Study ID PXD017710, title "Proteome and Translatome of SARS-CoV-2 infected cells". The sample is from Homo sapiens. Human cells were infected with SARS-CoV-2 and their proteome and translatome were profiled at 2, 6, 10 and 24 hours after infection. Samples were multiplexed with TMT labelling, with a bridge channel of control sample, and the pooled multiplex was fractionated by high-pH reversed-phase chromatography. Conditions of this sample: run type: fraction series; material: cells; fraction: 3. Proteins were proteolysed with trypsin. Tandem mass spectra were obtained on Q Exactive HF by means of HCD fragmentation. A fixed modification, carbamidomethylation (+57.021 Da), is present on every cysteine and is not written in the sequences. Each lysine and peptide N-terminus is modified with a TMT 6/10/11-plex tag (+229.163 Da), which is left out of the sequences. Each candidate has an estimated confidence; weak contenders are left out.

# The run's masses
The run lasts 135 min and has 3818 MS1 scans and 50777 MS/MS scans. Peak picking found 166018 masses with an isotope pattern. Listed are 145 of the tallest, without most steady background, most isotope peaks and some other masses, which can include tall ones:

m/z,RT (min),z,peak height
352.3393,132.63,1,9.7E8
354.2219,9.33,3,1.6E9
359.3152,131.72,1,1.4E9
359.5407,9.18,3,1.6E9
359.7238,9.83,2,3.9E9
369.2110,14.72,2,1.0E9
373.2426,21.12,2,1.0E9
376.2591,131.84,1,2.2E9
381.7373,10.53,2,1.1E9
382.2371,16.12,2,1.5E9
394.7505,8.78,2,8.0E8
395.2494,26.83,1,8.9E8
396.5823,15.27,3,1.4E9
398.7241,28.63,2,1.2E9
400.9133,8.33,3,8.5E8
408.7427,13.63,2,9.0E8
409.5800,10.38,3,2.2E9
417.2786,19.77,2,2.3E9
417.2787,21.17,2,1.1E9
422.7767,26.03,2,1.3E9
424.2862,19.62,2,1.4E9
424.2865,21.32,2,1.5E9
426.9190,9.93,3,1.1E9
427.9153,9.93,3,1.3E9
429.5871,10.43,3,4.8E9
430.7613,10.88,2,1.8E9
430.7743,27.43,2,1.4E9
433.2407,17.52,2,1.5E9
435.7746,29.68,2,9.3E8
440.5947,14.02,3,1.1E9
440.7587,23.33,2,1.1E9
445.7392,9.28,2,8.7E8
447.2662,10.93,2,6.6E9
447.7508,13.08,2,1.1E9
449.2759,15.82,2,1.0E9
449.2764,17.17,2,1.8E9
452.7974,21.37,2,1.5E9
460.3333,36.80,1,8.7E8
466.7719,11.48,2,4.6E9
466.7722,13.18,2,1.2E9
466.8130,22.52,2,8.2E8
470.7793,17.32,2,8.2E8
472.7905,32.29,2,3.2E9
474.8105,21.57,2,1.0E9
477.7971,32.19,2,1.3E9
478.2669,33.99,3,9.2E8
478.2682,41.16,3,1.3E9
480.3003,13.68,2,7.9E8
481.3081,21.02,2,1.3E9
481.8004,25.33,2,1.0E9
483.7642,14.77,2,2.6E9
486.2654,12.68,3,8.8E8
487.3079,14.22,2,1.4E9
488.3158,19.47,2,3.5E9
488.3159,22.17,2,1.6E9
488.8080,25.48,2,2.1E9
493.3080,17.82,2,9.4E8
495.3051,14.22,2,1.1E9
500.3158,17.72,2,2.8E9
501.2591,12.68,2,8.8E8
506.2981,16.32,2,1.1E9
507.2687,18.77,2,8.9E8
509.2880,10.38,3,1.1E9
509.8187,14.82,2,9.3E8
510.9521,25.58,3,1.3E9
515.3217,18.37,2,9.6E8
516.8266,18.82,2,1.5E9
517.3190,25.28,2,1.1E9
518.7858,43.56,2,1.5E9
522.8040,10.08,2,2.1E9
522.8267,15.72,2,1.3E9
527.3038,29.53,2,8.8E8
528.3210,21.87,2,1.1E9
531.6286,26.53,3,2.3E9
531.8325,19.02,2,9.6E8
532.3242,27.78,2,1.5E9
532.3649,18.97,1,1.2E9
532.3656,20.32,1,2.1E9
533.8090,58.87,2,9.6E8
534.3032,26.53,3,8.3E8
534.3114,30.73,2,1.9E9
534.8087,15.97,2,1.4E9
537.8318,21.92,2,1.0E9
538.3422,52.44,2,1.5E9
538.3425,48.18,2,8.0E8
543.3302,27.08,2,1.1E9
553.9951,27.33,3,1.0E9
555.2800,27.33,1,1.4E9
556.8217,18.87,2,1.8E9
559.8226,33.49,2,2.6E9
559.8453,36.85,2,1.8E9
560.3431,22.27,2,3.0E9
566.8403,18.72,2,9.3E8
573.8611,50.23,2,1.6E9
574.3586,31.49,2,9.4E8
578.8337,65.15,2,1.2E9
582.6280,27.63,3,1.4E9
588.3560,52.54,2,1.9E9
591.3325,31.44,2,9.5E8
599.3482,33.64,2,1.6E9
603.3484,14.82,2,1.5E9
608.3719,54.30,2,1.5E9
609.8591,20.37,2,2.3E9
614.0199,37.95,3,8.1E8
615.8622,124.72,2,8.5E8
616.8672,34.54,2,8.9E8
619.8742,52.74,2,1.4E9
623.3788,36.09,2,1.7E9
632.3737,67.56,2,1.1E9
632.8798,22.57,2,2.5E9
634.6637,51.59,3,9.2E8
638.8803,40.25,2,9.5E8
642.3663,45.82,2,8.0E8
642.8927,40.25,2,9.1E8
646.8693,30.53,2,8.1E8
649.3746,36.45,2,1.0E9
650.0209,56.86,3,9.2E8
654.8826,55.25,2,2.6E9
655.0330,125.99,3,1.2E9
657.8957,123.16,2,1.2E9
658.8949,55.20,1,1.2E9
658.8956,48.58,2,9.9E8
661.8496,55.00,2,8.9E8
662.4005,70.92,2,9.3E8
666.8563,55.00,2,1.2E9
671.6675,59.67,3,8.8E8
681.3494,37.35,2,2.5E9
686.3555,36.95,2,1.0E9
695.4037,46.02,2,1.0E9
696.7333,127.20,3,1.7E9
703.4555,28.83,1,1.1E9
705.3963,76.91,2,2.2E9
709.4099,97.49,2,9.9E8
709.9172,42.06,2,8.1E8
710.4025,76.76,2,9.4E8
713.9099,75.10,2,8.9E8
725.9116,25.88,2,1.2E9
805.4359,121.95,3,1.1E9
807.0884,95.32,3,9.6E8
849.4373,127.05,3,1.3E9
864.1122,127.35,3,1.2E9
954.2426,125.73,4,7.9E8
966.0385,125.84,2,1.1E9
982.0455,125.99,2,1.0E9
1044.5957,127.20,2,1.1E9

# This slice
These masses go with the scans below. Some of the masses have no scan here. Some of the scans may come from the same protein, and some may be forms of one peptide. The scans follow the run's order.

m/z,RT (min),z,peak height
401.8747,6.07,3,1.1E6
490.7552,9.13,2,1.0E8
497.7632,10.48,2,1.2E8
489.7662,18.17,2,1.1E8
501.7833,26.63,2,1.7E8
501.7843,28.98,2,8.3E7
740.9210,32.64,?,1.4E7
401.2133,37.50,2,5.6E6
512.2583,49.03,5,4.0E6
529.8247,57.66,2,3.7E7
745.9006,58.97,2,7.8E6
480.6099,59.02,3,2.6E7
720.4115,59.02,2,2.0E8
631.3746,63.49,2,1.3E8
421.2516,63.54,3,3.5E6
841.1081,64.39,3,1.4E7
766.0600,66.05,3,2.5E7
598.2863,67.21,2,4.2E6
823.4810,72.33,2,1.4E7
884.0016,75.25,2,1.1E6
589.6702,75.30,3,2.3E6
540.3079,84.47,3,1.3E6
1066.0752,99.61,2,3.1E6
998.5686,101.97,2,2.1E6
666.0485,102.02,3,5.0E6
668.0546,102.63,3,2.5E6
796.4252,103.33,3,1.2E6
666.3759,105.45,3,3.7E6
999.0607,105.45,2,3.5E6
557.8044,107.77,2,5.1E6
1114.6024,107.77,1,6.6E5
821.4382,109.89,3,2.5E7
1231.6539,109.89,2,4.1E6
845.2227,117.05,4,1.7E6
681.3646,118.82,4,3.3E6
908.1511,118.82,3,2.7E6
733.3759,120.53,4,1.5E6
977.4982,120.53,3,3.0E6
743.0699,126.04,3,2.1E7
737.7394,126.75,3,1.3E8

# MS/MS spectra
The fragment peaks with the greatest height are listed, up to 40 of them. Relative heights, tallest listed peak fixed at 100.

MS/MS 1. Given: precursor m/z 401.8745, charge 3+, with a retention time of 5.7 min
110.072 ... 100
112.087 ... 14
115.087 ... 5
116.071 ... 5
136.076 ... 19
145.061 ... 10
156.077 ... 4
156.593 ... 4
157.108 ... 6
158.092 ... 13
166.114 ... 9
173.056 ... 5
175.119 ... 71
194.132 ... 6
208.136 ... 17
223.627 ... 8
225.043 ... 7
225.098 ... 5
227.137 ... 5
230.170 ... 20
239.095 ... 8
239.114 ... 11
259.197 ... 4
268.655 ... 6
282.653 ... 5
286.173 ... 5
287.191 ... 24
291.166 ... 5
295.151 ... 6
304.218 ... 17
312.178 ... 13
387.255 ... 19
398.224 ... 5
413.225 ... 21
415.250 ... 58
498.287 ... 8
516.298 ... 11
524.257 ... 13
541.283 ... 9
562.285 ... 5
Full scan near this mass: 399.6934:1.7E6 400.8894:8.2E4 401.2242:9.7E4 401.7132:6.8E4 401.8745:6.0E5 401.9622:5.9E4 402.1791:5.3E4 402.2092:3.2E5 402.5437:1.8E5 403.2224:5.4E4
Peak annotations: {"y1": 175.119, "y2": 312.178, "y2(2+)": 156.593, "y3": 413.225, "y4": 541.283, "b1": 287.191, "b2": 415.250, "b3": 562.285, "y1-18": 157.108, "y1-17": 158.092, "y2-17": 295.151, "y4-17": 524.257, "b2-17": 398.224, "b3-64": 498.287, "a1": 259.197, "a2": 387.255, "int. TH": 239.114, "H immonium": 110.072, "R-17 immonium": 112.087, "intact tag": 230.170}
Hits:
* GQM[+15.9949]TQTHR, probability 0.99
Source protein: E3 ubiquitin-protein ligase RNF169 (RNF169, Q8NCN4)

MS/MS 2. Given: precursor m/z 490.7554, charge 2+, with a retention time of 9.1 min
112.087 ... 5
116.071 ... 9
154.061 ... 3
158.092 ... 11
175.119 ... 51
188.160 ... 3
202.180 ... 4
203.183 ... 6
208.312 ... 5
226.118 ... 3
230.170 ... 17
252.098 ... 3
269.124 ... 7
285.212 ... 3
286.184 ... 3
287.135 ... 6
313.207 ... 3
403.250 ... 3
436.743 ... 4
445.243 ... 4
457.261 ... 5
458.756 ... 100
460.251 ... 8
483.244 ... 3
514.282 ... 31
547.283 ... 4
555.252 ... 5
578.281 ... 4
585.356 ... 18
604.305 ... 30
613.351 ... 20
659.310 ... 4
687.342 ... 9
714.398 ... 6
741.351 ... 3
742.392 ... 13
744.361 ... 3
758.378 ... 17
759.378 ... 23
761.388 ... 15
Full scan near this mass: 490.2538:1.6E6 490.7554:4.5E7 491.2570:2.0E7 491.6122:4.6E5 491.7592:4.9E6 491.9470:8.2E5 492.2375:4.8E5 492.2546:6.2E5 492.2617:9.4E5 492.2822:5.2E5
Peak annotations: {"y1": 175.119, "y4": 460.251, "y5": 547.283, "y6": 604.305, "b4": 578.281, "y1-17": 158.092, "y2-17": 287.135, "b3-64": 457.261, "b4-64": 514.282, "b5-64": 613.351, "b6-64": 742.392, "parent-64(2+)": 458.756, "R-17 immonium": 112.087, "intact tag": 230.170}
Hits:
* M[+15.9949]GSGVER, probability 0.99
Source protein: Heterogeneous nuclear ribonucleoprotein M (HNRNPM, P52272)

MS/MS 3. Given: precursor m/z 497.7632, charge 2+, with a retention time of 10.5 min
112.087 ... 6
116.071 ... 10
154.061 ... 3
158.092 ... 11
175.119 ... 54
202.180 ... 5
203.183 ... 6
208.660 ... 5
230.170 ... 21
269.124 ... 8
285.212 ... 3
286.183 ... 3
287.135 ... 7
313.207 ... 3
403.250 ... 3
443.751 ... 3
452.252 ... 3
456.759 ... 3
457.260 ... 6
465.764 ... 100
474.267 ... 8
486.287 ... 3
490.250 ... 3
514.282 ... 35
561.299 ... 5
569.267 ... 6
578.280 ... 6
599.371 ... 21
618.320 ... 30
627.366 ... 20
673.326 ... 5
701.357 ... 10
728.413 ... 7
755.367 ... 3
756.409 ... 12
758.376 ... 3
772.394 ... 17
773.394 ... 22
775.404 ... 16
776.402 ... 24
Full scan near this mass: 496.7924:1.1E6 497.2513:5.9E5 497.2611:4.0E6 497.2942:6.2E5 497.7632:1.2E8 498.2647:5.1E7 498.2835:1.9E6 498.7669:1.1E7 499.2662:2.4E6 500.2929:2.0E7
Peak annotations: {"y1": 175.119, "y4": 474.267, "y5": 561.299, "y6": 618.320, "b4": 578.280, "y1-17": 158.092, "y2-17": 287.135, "b3-64": 457.260, "b4-64": 514.282, "b5-64": 627.366, "b6-64": 756.409, "parent-64(2+)": 465.764, "R-17 immonium": 112.087, "intact tag": 230.170}
Hits:
* M[+15.9949]GSGIER, probability 0.99
Source protein: Heterogeneous nuclear ribonucleoprotein M (HNRNPM, P52272)

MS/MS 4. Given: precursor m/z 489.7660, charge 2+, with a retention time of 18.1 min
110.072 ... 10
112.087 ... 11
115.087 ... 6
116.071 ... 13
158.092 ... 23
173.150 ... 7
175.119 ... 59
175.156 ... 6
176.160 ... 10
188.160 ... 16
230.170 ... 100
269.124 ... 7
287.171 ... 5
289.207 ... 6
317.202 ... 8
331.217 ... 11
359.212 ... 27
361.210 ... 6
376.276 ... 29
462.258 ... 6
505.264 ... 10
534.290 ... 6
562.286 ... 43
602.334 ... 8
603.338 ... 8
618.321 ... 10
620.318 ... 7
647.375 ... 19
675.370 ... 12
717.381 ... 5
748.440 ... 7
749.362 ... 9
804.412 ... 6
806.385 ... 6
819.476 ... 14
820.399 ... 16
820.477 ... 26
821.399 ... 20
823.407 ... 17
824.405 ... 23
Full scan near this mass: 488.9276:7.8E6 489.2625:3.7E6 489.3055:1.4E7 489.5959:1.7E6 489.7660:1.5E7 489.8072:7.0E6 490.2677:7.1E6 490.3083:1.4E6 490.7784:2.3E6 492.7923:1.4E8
Relative to scan 3, the neutral mass is about 15.99 Da lighter. Recurring here: scan 3's y1 and y6. Moved by the same mass: that scan's b4 to 562.286.
Peak annotations: {"y1": 175.119, "y6": 618.321, "b1": 361.210, "b3": 505.264, "b4": 562.286, "b5": 675.370, "b6": 804.412, "y1-17": 158.092, "a4": 534.290, "a5": 647.375, "R-17 immonium": 112.087, "intact tag": 230.170}
Hits:
* MGSGIER, probability 0.95
Source protein: Heterogeneous nuclear ribonucleoprotein M (HNRNPM, P52272)

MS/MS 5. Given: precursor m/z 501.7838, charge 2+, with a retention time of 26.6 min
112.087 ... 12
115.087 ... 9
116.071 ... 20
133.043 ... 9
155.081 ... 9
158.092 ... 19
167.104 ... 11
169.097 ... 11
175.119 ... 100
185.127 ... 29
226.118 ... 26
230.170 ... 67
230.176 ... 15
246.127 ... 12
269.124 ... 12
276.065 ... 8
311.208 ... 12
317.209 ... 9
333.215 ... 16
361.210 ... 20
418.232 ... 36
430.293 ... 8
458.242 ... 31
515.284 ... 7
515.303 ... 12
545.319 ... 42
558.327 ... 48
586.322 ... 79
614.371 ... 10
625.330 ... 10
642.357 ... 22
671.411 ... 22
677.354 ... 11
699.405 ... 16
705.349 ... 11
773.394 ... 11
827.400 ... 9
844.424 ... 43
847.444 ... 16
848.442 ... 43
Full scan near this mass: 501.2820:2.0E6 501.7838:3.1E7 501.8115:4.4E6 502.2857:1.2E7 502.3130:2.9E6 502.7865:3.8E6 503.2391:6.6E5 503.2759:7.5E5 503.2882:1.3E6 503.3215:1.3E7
Peak annotations: {"y1": 175.119, "y6": 642.357, "b1": 361.210, "b2": 418.232, "b3": 515.284, "b4": 586.322, "b5": 699.405, "y1-17": 158.092, "y6-17": 625.330, "a1": 333.215, "a4": 558.327, "a5": 671.411, "int. GPA": 226.118, "R-17 immonium": 112.087, "intact tag": 230.170}
Hits:
* MGPAIER, probability 0.85
* MGPALER, probability 0.10
Source protein: Heterogeneous nuclear ribonucleoprotein M (HNRNPM, P52272) (or a close relative)

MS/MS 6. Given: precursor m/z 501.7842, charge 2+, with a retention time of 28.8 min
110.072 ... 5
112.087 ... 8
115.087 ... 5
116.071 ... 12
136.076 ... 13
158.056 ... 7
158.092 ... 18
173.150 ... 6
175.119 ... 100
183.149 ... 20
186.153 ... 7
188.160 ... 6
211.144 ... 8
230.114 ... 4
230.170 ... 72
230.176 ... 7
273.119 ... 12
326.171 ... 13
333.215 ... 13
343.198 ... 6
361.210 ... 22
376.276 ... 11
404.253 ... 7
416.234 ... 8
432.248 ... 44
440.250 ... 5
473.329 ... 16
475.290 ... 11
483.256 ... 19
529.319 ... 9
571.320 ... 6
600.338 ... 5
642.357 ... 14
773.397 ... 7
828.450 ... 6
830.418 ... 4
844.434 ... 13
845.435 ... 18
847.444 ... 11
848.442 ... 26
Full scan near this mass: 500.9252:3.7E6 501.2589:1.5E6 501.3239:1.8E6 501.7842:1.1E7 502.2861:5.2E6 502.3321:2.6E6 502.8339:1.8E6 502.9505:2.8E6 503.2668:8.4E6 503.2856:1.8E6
Peak annotations: {"y1": 175.119, "y5": 571.320, "y6": 642.357, "b1": 361.210, "b2": 432.248, "b4": 600.338, "b6": 828.450, "y1-17": 158.092, "y2-17": 273.119, "y4-17": 483.256, "a1": 333.215, "a2": 404.253, "a3": 475.290, "int. PI-28": 183.149, "int. PI": 211.144, "int. PID": 326.171, "R-17 immonium": 112.087, "intact tag": 230.170}
Hits:
* MAAPIDR, probability 0.90
Source protein: Heterogeneous nuclear ribonucleoprotein M (HNRNPM, P52272)

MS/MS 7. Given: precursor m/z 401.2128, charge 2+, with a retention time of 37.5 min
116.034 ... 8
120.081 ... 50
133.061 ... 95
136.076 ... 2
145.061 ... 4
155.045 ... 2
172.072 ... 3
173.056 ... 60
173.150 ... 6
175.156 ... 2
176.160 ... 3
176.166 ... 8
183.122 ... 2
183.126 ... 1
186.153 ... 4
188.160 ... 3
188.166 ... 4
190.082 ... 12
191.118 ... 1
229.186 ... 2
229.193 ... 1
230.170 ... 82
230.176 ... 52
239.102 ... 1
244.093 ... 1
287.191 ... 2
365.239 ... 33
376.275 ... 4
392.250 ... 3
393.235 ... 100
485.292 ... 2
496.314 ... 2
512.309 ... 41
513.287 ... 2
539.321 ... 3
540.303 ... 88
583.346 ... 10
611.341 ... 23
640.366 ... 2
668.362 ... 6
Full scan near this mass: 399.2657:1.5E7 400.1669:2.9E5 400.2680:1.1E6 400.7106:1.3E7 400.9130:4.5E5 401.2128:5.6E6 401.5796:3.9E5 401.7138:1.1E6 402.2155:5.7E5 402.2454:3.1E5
Peak annotations: none made
Hits: no peptide assigned

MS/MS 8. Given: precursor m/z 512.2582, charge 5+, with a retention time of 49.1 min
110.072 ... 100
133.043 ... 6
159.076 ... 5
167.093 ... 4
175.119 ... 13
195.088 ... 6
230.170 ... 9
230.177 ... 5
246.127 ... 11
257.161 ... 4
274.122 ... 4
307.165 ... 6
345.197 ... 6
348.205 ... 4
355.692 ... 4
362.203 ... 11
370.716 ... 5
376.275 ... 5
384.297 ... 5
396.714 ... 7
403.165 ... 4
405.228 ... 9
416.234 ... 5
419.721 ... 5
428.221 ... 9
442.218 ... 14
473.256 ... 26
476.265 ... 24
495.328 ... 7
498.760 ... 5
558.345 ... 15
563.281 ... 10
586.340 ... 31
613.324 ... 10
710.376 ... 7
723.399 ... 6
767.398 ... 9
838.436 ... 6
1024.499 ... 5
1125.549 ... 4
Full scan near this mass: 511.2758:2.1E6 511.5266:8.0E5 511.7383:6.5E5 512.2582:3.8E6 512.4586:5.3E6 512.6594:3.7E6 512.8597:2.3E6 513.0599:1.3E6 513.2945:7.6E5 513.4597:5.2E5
Peak annotations: {"y1": 175.119, "y3": 405.228, "y4": 476.265, "y5": 613.324, "y5(2+)": 307.165, "y6": 710.376, "y6(2+)": 355.692, "y7": 767.398, "y8": 838.436, "y8(2+)": 419.721, "y10": 1024.499, "b1": 345.197, "b2": 416.234, "b3": 473.256, "b4": 586.340, "b5": 723.399, "b5(2+)": 362.203, "b6(2+)": 442.218, "b7(2+)": 498.760, "b8": 1125.549, "b8(2+)": 563.281, "y2-17": 257.161, "a4": 558.345, "int. TG": 159.076, "int. GH-28": 167.093, "int. GH": 195.088, "int. CL-28": 246.127, "int. CL": 274.122, "int. CLE": 403.165, "H immonium": 110.072, "C(cam) immonium": 133.043, "intact tag": 230.170}
Hits:
* DAGLHCLELGHTGEAGPHAMVR, probability 0.99
Source protein: Phosphoribosylformylglycinamidine synthase (PFAS, O15067)

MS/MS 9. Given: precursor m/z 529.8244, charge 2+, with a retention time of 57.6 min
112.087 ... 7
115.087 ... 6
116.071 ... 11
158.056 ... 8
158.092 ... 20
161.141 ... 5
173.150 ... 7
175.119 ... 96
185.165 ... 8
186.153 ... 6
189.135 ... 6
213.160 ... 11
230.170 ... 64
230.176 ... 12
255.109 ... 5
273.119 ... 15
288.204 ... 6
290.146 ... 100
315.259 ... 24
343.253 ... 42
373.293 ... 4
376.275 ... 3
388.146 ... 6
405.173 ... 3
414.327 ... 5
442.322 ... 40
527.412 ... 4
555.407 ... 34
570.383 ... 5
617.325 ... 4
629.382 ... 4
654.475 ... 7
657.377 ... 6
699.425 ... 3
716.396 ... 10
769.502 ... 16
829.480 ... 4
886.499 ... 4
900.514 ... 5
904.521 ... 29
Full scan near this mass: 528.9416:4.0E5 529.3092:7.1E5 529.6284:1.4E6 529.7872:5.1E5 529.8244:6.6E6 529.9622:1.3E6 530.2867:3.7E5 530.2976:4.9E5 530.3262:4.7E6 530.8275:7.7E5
Peak annotations: {"y1": 175.119, "y2": 290.146, "y3": 405.173, "y5": 617.325, "y6": 716.396, "b1": 343.253, "b2": 442.322, "b3": 555.407, "b4": 654.475, "b5": 769.502, "y1-17": 158.092, "y2-17": 273.119, "y3-17": 388.146, "a1": 315.259, "a2": 414.327, "a3": 527.412, "int. VL-28": 185.165, "int. VL": 213.160, "R-17 immonium": 112.087, "intact tag": 230.170}
Hits:
* IVLVDDR, probability 0.99
Source protein: Phosphoribosylformylglycinamidine synthase (PFAS, O15067)

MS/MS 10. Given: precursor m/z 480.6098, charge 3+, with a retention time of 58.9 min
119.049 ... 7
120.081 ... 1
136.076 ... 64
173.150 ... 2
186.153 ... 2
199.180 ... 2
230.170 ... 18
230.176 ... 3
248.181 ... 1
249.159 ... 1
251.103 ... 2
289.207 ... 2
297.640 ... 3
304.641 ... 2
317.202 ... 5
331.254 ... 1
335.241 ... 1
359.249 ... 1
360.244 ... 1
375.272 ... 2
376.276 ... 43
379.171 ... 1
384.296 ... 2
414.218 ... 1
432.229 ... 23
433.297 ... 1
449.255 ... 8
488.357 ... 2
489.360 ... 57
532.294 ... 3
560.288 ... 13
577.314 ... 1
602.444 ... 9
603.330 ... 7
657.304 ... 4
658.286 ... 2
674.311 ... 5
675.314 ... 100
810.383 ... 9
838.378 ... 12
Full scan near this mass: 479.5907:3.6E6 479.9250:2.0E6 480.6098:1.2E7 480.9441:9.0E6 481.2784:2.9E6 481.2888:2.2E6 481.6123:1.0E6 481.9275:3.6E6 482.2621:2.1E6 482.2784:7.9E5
Peak annotations: {"y1": 376.276, "y2": 489.360, "y3": 602.444, "b1": 317.202, "b2": 432.229, "b3": 560.288, "b4": 675.314, "b5": 838.378, "y1-17": 359.249, "b2-18": 414.218, "b4-18": 657.304, "b4-17": 658.286, "a1": 289.207, "a3": 532.294, "a5": 810.383, "Y immonium": 136.076, "intact tag": 230.170}
Hits:
* SDQDYILK, probability 0.99
Source protein: Proliferation-associated protein 2G4 (PA2G4, Q9UQ80)

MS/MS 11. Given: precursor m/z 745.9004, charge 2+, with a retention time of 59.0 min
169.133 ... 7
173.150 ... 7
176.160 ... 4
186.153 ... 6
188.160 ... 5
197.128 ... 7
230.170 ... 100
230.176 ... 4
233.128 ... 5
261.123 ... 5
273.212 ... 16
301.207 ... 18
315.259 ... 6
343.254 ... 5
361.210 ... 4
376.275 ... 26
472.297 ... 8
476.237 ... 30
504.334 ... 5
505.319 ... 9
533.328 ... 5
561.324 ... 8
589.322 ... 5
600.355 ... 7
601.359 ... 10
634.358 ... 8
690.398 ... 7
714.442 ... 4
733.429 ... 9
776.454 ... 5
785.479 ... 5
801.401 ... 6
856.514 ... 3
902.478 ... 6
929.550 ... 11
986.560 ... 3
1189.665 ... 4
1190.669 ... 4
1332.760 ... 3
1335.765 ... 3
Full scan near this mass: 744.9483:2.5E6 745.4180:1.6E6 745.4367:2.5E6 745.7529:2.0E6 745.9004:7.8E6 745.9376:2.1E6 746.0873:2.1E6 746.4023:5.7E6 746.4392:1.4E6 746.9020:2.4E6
Peak annotations: {"y1": 376.275, "y4": 690.398, "y6": 902.478, "b1": 361.210, "b2": 476.237, "b3": 589.322, "b5": 801.401, "a3": 561.324, "intact tag": 230.170}
Hits:
* MDLPDAQDK, probability 0.99
Source protein: GTP-binding protein 10 (GTPBP10, A4D1E9)

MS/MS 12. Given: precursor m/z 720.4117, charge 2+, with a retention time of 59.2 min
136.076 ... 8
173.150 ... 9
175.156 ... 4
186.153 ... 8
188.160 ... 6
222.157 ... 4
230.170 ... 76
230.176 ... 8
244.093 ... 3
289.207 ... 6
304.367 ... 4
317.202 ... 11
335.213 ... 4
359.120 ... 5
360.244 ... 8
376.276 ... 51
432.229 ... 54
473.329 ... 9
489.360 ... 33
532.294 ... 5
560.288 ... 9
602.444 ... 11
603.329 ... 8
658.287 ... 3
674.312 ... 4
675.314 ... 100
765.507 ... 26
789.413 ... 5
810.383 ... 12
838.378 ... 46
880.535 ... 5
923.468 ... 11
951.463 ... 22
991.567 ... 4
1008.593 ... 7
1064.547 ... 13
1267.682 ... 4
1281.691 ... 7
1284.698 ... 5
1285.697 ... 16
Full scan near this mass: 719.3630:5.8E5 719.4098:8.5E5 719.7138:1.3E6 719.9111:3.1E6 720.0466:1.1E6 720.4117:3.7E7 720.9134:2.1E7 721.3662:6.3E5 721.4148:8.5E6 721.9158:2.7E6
Same neutral mass as scan 10, at another charge and at about the same time. The peaks in common include scan 10's b1, b2, b3, b4, b5, y1, y2 and y3.
Peak annotations: {"y1": 376.276, "y2": 489.360, "y3": 602.444, "y4": 765.507, "y5": 880.535, "y6": 1008.593, "b1": 317.202, "b2": 432.229, "b3": 560.288, "b4": 675.314, "b5": 838.378, "b6": 951.463, "b7": 1064.547, "y6-17": 991.567, "b4-17": 658.287, "a1": 289.207, "a3": 532.294, "a5": 810.383, "a6": 923.468, "int. DQ": 244.093, "int. DQD": 359.120, "Y immonium": 136.076, "intact tag": 230.170}
Hits:
* SDQDYILK, probability 0.99
Source protein: Proliferation-associated protein 2G4 (PA2G4, Q9UQ80)

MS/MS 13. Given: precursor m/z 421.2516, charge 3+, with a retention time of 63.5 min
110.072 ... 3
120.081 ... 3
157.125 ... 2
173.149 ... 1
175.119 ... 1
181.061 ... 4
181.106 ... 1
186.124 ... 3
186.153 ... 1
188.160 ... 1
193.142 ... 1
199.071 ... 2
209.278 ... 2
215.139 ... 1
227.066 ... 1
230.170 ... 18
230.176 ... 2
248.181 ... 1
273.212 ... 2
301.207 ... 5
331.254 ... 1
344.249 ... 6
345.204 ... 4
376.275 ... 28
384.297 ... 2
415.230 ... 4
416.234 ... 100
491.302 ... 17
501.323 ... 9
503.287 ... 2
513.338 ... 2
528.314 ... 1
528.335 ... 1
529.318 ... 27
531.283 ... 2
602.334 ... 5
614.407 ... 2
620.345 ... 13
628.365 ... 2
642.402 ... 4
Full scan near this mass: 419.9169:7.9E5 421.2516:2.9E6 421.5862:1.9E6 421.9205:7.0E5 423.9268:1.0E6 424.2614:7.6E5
Peak annotations: {"y1": 376.275, "y2": 491.302, "y3": 620.345, "b1": 301.207, "b2": 416.234, "b3": 529.318, "b4": 642.402, "y3-18": 602.334, "a1": 273.212, "a3": 501.323, "a4": 614.407, "intact tag": 230.170}
Hits:
* ADILEDK, probability 0.99
Source protein: Heterogeneous nuclear ribonucleoprotein M (HNRNPM, P52272)

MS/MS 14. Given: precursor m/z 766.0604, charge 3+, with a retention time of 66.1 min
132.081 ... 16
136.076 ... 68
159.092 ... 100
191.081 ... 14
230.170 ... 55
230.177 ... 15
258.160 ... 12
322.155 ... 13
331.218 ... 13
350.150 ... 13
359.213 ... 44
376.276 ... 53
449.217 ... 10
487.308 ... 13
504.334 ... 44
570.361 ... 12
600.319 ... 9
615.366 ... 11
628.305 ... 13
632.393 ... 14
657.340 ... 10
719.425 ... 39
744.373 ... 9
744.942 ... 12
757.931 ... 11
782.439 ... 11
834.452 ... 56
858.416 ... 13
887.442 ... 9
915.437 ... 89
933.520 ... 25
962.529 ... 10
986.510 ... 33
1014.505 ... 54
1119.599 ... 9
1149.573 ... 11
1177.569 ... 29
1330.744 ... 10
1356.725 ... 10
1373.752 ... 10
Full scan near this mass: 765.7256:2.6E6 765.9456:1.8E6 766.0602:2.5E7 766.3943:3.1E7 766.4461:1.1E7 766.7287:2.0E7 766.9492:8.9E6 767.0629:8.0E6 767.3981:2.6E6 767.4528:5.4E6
Peak annotations: {"y1": 376.276, "y2": 504.334, "y3": 632.393, "y4": 719.425, "y5": 834.452, "y6": 933.520, "y7": 1119.599, "b1": 359.213, "b4": 600.319, "b5": 657.340, "b6": 744.373, "b8": 858.416, "b9": 915.437, "b10": 1014.505, "b11": 1177.569, "y2-17": 487.308, "y3-17": 615.366, "a1": 331.218, "a9": 887.442, "a10": 986.510, "a11": 1149.573, "int. YW-28": 322.155, "int. YW": 350.150, "int. VYW": 449.217, "Y immonium": 136.076, "W immonium": 159.092, "intact tag": 230.170}
Hits:
* EPGSGSGGGVYWVDSQQK, probability 0.99
Source protein: Exosome complex component RRP40 (EXOSC3, Q9NQT5)

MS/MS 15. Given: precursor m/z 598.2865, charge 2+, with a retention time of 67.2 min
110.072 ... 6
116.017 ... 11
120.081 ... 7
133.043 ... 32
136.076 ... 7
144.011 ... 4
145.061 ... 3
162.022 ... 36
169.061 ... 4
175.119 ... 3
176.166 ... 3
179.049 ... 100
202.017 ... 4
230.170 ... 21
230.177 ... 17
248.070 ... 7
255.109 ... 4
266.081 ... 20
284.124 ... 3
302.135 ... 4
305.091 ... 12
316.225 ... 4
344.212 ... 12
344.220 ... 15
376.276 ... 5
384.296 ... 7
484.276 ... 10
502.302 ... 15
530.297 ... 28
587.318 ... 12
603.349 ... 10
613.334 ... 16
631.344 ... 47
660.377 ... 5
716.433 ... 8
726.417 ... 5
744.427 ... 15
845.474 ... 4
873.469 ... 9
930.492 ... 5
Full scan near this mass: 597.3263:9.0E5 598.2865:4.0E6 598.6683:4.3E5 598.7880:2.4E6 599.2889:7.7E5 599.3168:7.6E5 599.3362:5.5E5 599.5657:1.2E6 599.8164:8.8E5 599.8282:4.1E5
Peak annotations: {"y1": 179.049, "y2": 266.081, "b1": 344.212, "b2": 530.297, "b3": 631.344, "b4": 744.427, "b5": 873.469, "b6": 930.492, "y2-18": 248.070, "y3-18": 305.091, "b3-18": 613.334, "b4-18": 726.417, "a2": 502.302, "a3": 603.349, "a4": 716.433, "a5": 845.474, "int. GS": 145.061, "C(cam) immonium": 133.043, "intact tag": 230.170}
Hits:
* NWTLEGSC, probability 0.99
Source protein: Phosphoribosylformylglycinamidine synthase (PFAS, O15067)

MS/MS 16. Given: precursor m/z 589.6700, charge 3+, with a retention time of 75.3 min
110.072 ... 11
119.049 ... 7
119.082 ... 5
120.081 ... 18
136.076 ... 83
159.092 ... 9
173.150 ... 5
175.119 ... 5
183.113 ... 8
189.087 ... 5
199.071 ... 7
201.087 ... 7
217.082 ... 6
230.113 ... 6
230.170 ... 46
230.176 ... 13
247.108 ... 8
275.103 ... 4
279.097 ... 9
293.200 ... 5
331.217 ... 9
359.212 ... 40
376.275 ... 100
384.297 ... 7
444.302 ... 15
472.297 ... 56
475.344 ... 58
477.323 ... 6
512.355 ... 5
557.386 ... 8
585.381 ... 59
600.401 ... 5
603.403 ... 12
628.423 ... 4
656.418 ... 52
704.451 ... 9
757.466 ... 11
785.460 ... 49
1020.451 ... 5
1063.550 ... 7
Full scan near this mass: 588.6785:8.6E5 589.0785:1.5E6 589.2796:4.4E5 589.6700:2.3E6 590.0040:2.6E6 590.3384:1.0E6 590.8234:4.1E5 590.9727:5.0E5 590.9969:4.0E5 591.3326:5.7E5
Peak annotations: {"y1": 376.275, "y2": 475.344, "y3": 603.403, "y4": 704.451, "b1": 359.212, "b2": 472.297, "b3": 585.381, "b4": 656.418, "b5": 785.460, "b7": 1063.550, "a1": 331.217, "a2": 444.302, "a3": 557.386, "a4": 628.423, "a5": 757.466, "int. DT-28": 189.087, "int. DT-18": 199.071, "int. AE": 201.087, "int. DT": 217.082, "int. TQ": 230.113, "int. YD": 279.097, "Y immonium": 136.076, "intact tag": 230.170}
Hits:
* EIIAEYDTQVK, probability 0.98
Source protein: SLIT-ROBO Rho GTPase-activating protein 2 (SRGAP2, O75044) (or a close relative)

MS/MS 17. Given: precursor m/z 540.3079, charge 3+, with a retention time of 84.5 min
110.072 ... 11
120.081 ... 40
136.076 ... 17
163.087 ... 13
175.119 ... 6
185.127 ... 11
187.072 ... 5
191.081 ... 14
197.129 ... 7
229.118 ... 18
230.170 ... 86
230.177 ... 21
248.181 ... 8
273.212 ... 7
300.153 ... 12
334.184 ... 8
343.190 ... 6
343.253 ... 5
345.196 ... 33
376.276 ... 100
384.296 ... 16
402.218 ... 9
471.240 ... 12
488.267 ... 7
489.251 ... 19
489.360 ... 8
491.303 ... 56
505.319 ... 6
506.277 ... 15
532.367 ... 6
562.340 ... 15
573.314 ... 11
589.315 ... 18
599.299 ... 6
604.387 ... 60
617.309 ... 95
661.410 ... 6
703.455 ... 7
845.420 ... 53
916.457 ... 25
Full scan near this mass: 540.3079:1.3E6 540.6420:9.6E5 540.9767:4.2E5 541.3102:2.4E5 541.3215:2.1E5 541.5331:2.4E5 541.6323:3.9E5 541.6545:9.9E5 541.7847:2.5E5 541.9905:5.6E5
Peak annotations: {"y1": 376.276, "y2": 491.303, "y3": 604.387, "y4": 703.455, "b1": 345.196, "b2": 402.218, "b3": 489.251, "b4": 617.309, "b6": 845.420, "b7": 916.457, "b3-18": 471.240, "b4-18": 599.299, "a4": 589.315, "int. DA": 187.072, "int. ID": 229.118, "int. IDA": 300.153, "intact tag": 230.170}
Hits:
* N[+0.9840]GSQIDAVLDK, probability 0.99
Source protein: Intermembrane lipid transfer protein VPS13C (VPS13C, Q709C8)

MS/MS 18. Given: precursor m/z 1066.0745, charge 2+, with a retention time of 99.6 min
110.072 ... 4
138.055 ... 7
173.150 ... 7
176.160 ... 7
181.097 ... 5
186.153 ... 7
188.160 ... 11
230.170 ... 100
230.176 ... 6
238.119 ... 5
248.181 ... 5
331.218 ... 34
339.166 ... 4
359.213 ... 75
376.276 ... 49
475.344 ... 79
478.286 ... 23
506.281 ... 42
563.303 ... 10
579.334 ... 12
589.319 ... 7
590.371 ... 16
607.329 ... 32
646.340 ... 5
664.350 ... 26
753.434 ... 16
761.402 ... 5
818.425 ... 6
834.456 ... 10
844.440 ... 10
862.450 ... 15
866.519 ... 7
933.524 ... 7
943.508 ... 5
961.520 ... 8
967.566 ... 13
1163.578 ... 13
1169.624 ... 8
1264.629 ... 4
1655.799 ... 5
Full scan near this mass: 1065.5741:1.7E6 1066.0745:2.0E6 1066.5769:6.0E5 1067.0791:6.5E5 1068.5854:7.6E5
Peak annotations: none made
Hits: none found

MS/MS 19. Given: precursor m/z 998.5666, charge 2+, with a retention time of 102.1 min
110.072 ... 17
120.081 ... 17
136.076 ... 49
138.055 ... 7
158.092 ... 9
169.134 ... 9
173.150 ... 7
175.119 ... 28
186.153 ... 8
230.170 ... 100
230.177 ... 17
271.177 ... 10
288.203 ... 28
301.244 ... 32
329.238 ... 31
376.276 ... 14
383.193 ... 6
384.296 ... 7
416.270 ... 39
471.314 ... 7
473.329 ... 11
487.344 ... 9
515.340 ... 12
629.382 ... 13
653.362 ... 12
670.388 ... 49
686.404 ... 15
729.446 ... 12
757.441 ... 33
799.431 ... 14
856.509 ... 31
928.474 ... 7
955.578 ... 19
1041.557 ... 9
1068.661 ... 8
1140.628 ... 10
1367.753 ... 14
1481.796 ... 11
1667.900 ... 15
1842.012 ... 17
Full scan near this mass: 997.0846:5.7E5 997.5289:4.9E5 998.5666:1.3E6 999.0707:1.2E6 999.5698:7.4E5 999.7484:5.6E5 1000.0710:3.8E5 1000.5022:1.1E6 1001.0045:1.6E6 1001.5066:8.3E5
Peak annotations: {"y1": 175.119, "y2": 288.203, "y6": 670.388, "y7": 799.431, "y8": 928.474, "y9": 1041.557, "y10": 1140.628, "y13": 1367.753, "y14": 1481.796, "y16": 1667.900, "b1": 329.238, "b2": 416.270, "b3": 515.340, "b4": 629.382, "b5": 686.404, "b6": 757.441, "b7": 856.509, "b8": 955.578, "b9": 1068.661, "y1-17": 158.092, "y2-17": 271.177, "y6-17": 653.362, "a1": 301.244, "a3": 487.344, "a6": 729.446, "int. EPVG": 383.193, "intact tag": 230.170}
Hits:
* VSVNGAVVLEEPVGELR, probability 0.99
Source protein: Phosphoribosylformylglycinamidine synthase (PFAS, O15067)

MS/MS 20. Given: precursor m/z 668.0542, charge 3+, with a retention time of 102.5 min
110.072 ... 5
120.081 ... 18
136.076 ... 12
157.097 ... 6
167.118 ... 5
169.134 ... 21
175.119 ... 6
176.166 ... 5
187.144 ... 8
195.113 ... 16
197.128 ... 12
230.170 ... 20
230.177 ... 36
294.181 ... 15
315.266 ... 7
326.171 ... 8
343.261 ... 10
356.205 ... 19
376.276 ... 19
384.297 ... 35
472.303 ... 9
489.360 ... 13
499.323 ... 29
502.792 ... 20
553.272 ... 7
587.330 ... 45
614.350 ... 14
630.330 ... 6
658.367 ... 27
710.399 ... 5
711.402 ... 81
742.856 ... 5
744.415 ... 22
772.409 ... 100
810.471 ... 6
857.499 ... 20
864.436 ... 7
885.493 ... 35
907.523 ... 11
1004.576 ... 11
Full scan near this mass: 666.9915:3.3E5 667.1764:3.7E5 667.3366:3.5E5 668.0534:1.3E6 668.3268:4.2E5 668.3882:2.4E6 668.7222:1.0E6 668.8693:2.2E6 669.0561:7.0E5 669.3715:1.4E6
Peak annotations: none made
Hits: unassigned

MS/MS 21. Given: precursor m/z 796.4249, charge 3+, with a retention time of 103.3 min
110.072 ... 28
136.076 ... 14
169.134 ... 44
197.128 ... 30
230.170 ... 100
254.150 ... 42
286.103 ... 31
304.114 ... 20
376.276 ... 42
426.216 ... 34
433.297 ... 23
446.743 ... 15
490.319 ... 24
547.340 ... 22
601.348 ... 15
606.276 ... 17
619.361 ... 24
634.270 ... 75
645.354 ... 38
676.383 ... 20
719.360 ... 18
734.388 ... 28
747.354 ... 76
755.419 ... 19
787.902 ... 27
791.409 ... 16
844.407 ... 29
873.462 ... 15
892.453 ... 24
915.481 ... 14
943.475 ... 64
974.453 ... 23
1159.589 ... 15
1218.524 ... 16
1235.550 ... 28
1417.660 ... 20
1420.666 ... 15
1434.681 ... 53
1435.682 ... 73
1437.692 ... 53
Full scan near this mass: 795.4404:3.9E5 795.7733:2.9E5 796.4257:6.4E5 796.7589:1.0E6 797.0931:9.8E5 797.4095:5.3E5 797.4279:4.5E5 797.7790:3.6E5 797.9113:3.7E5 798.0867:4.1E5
Peak annotations: {"y1": 376.276, "y2": 433.297, "y3": 547.340, "y4": 676.383, "y5": 791.409, "y6": 892.453, "b3": 634.270, "b4": 747.354, "b5": 844.407, "b6": 943.475, "a3": 606.276, "a4": 719.360, "a6": 915.481, "int. PVG": 254.150, "intact tag": 230.170}
Hits:
* DCEIPVPVGISVTDENGK, probability 0.99
Source protein: GTP-binding protein 10 (GTPBP10, A4D1E9)

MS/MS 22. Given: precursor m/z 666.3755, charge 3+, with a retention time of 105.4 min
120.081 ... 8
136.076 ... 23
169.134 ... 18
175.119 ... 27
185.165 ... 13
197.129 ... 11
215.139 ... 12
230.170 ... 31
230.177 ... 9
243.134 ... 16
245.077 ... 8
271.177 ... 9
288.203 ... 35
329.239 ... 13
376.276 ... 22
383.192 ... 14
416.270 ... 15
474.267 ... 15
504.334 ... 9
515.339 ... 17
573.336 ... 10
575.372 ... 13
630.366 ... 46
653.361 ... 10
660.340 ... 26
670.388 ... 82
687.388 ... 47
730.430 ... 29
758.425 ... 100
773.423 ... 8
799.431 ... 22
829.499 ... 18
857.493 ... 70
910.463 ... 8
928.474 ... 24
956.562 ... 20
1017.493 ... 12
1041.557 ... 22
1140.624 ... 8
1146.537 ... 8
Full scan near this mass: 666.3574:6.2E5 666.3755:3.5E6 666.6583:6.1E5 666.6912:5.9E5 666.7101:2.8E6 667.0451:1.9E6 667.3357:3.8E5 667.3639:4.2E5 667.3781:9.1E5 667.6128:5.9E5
Compared with scan 19, the neutral mass is about 0.99 Da heavier. Shared peaks include that scan's b3, y1, y2, y6, y7, y8, y9 and y10. Moved by the same mass: scan 19's b4 to 630.366, b5 to 687.388, b6 to 758.425, b7 to 857.493, b8 to 956.562.
Peak annotations: {"y1": 175.119, "y2": 288.203, "y4": 474.267, "y5": 573.336, "y6": 670.388, "y7": 799.431, "y8": 928.474, "y9": 1041.557, "y10": 1140.624, "b1": 329.239, "b2": 416.270, "b3": 515.339, "b4": 630.366, "b5": 687.388, "b6": 758.425, "b7": 857.493, "b8": 956.562, "y2-17": 271.177, "y6-17": 653.361, "y8-18": 910.463, "a6": 730.430, "a7": 829.499, "int. PV-28": 169.134, "int. PV": 197.129, "int. LE-28": 215.139, "int. LE": 243.134, "int. EPVG": 383.192, "intact tag": 230.170}
Hits:
* VSVN[+0.9840]GAVVLEEPVGELR, probability 0.99
Source protein: Phosphoribosylformylglycinamidine synthase (PFAS, O15067)

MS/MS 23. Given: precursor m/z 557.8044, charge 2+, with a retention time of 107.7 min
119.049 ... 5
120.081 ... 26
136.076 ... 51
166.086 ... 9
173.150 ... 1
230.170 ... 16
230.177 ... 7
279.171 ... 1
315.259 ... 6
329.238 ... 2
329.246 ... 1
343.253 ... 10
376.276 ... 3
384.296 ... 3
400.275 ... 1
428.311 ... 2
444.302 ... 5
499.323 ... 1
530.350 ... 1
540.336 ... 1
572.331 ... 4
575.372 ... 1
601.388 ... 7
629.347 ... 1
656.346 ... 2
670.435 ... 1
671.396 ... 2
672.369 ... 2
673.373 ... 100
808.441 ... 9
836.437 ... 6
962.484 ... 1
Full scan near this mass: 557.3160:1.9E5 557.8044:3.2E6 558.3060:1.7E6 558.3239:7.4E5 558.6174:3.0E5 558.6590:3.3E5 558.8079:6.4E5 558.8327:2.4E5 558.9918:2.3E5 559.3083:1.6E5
Peak annotations: {"y1": 166.086, "y2": 279.171, "b1": 343.253, "b2": 444.302, "b4": 673.373, "b5": 836.437, "b3-18": 540.336, "b4-17": 656.346, "a1": 315.259, "a3": 530.350, "a5": 808.441, "F immonium": 120.081, "Y immonium": 136.076, "intact tag": 230.170}
Hits:
* ITNDYIF, probability 0.95
Source protein: Keratinocyte-associated transmembrane protein 2 (KCT2, Q8NC54) (or a close relative)

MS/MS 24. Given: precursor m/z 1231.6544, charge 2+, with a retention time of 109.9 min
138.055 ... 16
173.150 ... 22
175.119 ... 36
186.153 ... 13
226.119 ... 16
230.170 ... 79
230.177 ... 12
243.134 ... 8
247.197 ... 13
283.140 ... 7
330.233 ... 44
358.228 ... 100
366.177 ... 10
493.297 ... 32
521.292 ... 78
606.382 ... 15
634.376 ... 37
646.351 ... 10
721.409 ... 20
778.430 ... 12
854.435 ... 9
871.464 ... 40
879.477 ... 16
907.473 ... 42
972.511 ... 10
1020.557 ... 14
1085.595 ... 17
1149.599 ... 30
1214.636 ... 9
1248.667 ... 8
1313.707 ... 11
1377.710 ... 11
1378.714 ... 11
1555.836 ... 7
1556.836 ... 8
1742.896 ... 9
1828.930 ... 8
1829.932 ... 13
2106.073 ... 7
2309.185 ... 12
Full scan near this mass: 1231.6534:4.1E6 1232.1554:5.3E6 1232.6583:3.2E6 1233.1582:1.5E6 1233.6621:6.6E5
Peak annotations: {"y1": 175.119, "y6": 646.351, "y8": 871.464, "y9": 972.511, "y10": 1085.595, "y11": 1214.636, "y12": 1313.707, "y14": 1555.836, "y17": 1828.930, "b1": 358.228, "b2": 521.292, "b3": 634.376, "b4": 721.409, "b5": 778.430, "b6": 907.473, "b7": 1020.557, "b8": 1149.599, "b9": 1248.667, "b10": 1377.710, "y8-17": 854.435, "a1": 330.233, "a2": 493.297, "a3": 606.382, "a6": 879.477, "int. PQ": 226.119, "int. EL": 243.134, "int. PQG": 283.140, "intact tag": 230.170, "b10 13C": 1378.714, "y14 13C": 1556.836, "y17 13C": 1829.932}
Hits:
* QYLSGELEVELTPQGTLAER, probability 0.99
Source protein: Succinyl-CoA:3-ketoacid coenzyme A transferase 1, mitochondrial (OXCT1, P55809)

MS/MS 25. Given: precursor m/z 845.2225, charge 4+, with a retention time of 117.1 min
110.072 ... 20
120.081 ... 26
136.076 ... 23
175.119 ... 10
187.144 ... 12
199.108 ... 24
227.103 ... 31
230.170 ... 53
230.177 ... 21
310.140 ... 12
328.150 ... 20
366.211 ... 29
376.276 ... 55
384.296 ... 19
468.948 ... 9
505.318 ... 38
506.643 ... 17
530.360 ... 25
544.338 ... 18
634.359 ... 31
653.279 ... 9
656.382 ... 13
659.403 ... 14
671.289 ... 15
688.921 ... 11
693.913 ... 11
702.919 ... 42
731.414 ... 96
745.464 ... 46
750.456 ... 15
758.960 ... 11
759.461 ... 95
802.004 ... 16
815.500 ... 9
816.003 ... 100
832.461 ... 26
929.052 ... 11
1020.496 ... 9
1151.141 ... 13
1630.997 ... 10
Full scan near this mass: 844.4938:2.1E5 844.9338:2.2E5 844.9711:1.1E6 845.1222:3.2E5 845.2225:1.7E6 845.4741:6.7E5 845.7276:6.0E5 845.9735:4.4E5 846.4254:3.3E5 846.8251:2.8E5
Peak annotations: {"y1": 376.276, "y2": 505.318, "y3": 634.359, "y4": 731.414, "y4(2+)": 366.211, "y5": 832.461, "b3(2+)": 530.360, "b5(2+)": 659.403, "b6(2+)": 702.919, "b6(3+)": 468.948, "b7(2+)": 759.461, "b7(3+)": 506.643, "b8": 1630.997, "b8(2+)": 816.003, "b8(3+)": 544.338, "b10(2+)": 929.052, "b14(2+)": 1151.141, "b6-18(2+)": 693.913, "b7-18(2+)": 750.456, "int. TP": 199.108, "int. PE": 227.103, "int. PET-18": 310.140, "int. PET": 328.150, "int. PETIDD": 671.289, "intact tag": 230.170}
Hits:
* KKDEESLIPETIDDLMTPEEK as its M+1 isotope, probability 0.99
Source protein: Intermembrane lipid transfer protein VPS13C (VPS13C, Q709C8)

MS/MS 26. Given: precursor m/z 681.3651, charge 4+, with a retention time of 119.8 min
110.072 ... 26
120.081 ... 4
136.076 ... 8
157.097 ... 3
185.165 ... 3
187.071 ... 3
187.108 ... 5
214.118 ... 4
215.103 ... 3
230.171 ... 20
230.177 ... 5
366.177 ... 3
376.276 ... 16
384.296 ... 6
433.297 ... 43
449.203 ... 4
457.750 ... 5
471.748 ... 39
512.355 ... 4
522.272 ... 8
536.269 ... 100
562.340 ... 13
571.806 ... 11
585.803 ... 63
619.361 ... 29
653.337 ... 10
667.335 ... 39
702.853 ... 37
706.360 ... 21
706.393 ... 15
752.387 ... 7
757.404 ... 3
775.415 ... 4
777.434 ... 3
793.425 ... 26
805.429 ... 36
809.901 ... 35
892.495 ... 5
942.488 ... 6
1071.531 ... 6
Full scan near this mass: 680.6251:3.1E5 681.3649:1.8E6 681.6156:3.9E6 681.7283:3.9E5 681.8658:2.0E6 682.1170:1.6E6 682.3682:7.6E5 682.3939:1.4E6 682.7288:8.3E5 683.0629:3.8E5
Peak annotations: {"y1": 376.276, "y2": 433.297, "y3": 562.340, "y4": 619.361, "y5": 706.393, "y6": 793.425, "y7": 892.495, "b4": 706.360, "b5": 805.429, "b6": 942.488, "b6(2+)": 471.748, "b7": 1071.531, "b7(2+)": 536.269, "b8(2+)": 585.803, "b9(2+)": 667.335, "b10(2+)": 702.853, "b11(2+)": 752.387, "b12(2+)": 809.901, "y6-18": 775.415, "a5": 777.434, "int. GE": 187.071, "int. VS": 187.108, "int. VD": 215.103, "int. EVH": 366.177, "int. YAVD": 449.203, "H immonium": 110.072, "F immonium": 120.081, "Y immonium": 136.076, "intact tag": 230.171}
Hits:
* AEFEVHEVYAVDVLVSSGEGK, probability 0.99
Source protein: Proliferation-associated protein 2G4 (PA2G4, Q9UQ80)

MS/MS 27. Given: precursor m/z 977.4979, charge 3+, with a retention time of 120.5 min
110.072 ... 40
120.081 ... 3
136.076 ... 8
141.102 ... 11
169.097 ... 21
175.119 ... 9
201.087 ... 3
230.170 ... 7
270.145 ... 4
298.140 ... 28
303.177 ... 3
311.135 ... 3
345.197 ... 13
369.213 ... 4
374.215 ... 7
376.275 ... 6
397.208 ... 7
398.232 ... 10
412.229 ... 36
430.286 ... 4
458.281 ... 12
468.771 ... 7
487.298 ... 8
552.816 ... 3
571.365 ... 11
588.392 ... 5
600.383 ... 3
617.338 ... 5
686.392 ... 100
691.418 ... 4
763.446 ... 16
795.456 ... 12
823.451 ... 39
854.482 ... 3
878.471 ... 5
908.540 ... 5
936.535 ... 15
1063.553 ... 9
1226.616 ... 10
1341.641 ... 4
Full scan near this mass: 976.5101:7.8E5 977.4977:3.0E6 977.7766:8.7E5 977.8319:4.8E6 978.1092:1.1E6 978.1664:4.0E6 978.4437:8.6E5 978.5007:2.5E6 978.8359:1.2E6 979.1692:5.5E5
Peak annotations: {"y1": 175.119, "y2": 303.177, "y3": 374.215, "y4": 487.298, "y5": 600.383, "y6": 763.446, "y7": 878.471, "y9": 1063.553, "y10": 1226.616, "y11": 1341.641, "b1": 345.197, "b2": 458.281, "b3": 571.365, "b4": 686.392, "b5": 823.451, "b5(2+)": 412.229, "b6": 936.535, "b6(2+)": 468.771, "b8(2+)": 552.816, "b9(2+)": 617.338, "a2": 430.286, "a5": 795.456, "a6": 908.540, "int. PA-28": 141.102, "int. PA": 169.097, "int. AE": 201.087, "int. PAE": 298.140, "int. PAEV": 397.208, "H immonium": 110.072, "Y immonium": 136.076, "intact tag": 230.170}
Hits:
* DILDHLPAEVQEDYGQDYILAQR, probability 0.99
Source protein: 17-beta-hydroxysteroid dehydrogenase type 2 (HSD17B2, P37059)

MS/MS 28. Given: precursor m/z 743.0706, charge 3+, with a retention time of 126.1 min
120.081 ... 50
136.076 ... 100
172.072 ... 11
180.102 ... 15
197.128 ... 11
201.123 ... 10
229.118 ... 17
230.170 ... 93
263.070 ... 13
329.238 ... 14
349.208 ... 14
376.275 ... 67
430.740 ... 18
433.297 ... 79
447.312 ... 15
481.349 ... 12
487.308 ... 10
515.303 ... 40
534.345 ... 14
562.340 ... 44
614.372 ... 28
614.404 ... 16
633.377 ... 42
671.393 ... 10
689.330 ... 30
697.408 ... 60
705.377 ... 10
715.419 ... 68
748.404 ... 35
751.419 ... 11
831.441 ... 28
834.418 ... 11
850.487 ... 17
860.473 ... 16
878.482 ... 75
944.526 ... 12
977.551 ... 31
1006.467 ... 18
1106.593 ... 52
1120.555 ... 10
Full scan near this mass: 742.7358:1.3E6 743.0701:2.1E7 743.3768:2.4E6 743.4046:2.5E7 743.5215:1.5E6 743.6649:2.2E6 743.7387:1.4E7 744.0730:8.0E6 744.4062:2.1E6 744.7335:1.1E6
Peak annotations: {"y1": 376.275, "y2": 433.297, "y3": 562.340, "y4": 633.377, "y5": 748.404, "b1": 329.238, "b3": 515.303, "b4": 614.372, "b5": 715.419, "b6": 878.482, "b7": 977.551, "b8": 1106.593, "y6-64": 831.441, "y7-64": 944.526, "b5-18": 697.408, "b6-18": 860.473, "a3": 487.308, "a6": 850.487, "int. VT": 201.123, "int. EV": 229.118, "int. M[+15.9949]D": 263.070, "Y immonium": 136.076, "intact tag": 230.170}
Hits:
* VGEVTYVELLM[+15.9949]DAEGK, probability 0.99
Source protein: Heterogeneous nuclear ribonucleoprotein M (HNRNPM, P52272)

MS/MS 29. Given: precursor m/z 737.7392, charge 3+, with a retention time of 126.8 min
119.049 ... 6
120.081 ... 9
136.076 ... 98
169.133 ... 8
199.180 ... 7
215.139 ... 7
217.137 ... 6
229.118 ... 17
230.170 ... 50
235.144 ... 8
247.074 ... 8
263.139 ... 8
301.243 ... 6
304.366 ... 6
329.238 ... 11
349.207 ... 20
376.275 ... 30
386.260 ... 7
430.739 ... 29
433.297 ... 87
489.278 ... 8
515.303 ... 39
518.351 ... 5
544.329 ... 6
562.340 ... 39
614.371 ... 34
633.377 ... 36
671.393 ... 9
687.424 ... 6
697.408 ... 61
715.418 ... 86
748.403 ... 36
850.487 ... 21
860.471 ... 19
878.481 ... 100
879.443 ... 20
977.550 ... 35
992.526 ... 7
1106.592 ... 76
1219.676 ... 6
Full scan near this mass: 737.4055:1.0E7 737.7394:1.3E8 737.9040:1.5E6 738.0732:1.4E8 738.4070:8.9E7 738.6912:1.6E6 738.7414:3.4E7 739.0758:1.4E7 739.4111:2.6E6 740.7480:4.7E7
Against scan 28, the neutral mass is about 15.99 Da lighter. The peaks in common include scan 28's b6, b7, b8, y1, y2, y3, y4 and y5.
Peak annotations: {"y1": 376.275, "y2": 433.297, "y3": 562.340, "y4": 633.377, "y5": 748.403, "y6": 879.443, "y7": 992.526, "b1": 329.238, "b2": 386.260, "b3": 515.303, "b4": 614.371, "b5": 715.418, "b6": 878.481, "b7": 977.550, "b8": 1106.592, "b9": 1219.676, "y3-18": 544.329, "b5-18": 697.408, "b6-18": 860.471, "a1": 301.243, "a5": 687.424, "a6": 850.487, "int. EV": 229.118, "int. YV-28": 235.144, "int. MD": 247.074, "int. YV": 263.139, "Y immonium": 136.076, "intact tag": 230.170}
Hits:
* VGEVTYVELLMDAEGK, probability 0.99
Source protein: Heterogeneous nuclear ribonucleoprotein M (HNRNPM, P52272)

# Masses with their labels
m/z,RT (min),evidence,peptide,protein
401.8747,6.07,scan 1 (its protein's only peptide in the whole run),GQM[+15.9949]TQTHR,RNF169 (rests on one peptide)
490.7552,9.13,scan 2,M[+15.9949]GSGVER,HNRNPM
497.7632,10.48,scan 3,M[+15.9949]GSGIER,HNRNPM
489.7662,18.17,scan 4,MGSGIER,HNRNPM
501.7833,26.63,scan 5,MGPAIER,HNRNPM (or a close relative)
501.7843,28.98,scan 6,MAAPIDR,HNRNPM
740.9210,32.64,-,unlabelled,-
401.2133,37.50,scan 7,unlabelled,-
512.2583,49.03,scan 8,DAGLHCLELGHTGEAGPHAMVR,PFAS
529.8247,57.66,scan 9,IVLVDDR,PFAS
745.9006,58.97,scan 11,MDLPDAQDK,GTPBP10
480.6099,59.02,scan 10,SDQDYILK,PA2G4
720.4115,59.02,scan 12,SDQDYILK,PA2G4
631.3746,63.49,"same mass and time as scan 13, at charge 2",ADILEDK,HNRNPM
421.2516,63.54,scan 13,ADILEDK,HNRNPM
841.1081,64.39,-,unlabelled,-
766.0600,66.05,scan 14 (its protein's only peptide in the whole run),EPGSGSGGGVYWVDSQQK,EXOSC3 (rests on one peptide)
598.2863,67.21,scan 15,NWTLEGSC,PFAS
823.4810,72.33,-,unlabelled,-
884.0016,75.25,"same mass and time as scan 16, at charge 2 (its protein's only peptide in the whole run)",EIIAEYDTQVK,SRGAP2 (or a close relative) (rests on one peptide)
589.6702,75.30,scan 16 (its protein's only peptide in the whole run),EIIAEYDTQVK,SRGAP2 (or a close relative) (rests on one peptide)
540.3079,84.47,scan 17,N[+0.9840]GSQIDAVLDK,VPS13C
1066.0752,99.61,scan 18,unlabelled,-
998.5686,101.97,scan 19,VSVNGAVVLEEPVGELR,PFAS
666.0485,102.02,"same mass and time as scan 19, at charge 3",VSVNGAVVLEEPVGELR,PFAS
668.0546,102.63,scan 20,unlabelled,-
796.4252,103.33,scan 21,DCEIPVPVGISVTDENGK,GTPBP10
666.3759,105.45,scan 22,VSVN[+0.9840]GAVVLEEPVGELR,PFAS
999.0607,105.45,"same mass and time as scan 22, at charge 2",VSVN[+0.9840]GAVVLEEPVGELR,PFAS
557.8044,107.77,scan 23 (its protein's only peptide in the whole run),ITNDYIF,KCT2 (or a close relative) (rests on one peptide)
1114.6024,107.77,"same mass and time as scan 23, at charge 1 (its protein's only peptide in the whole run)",ITNDYIF,KCT2 (or a close relative) (rests on one peptide)
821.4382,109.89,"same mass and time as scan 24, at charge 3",QYLSGELEVELTPQGTLAER,OXCT1
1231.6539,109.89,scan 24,QYLSGELEVELTPQGTLAER,OXCT1
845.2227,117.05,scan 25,KKDEESLIPETIDDLMTPEEK as its M+1 isotope,VPS13C
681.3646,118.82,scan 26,AEFEVHEVYAVDVLVSSGEGK,PA2G4
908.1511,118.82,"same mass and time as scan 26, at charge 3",AEFEVHEVYAVDVLVSSGEGK,PA2G4
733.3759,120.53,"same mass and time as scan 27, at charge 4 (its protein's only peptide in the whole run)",DILDHLPAEVQEDYGQDYILAQR,HSD17B2 (rests on one peptide)
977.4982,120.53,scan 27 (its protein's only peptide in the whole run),DILDHLPAEVQEDYGQDYILAQR,HSD17B2 (rests on one peptide)
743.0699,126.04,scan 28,VGEVTYVELLM[+15.9949]DAEGK,HNRNPM
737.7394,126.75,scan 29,VGEVTYVELLMDAEGK,HNRNPM

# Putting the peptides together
- Scans 2, 3, 4, 5, 6, 13, 28 and 29: 6 peptides of Heterogeneous nuclear ribonucleoprotein M (HNRNPM, P52272). These scans cover residues 95-110, 233-239, 450-456, 497-503 and 511-524 of its 730 residues. 1 of the peptides could also come from a close relative.
- Scans 8, 9, 15, 19 and 22: 4 peptides of Phosphoribosylformylglycinamidine synthase (PFAS, O15067). These scans cover residues 598-604, 970-1008 and 1331-1338 of its 1338 residues.
- Scans 10, 12 and 26: 2 peptides of Proliferation-associated protein 2G4 (PA2G4, Q9UQ80). These scans cover residues 94-101 and 216-236 of its 394 residues.
- Scans 11 and 21: 2 peptides of GTP-binding protein 10 (GTPBP10, A4D1E9). These scans cover residues 87-104 and 280-288 of its 387 residues.
- Scans 17 and 25: 2 peptides of Intermembrane lipid transfer protein VPS13C (VPS13C, Q709C8). These scans cover residues 485-505 and 2037-2047 of its 3753 residues.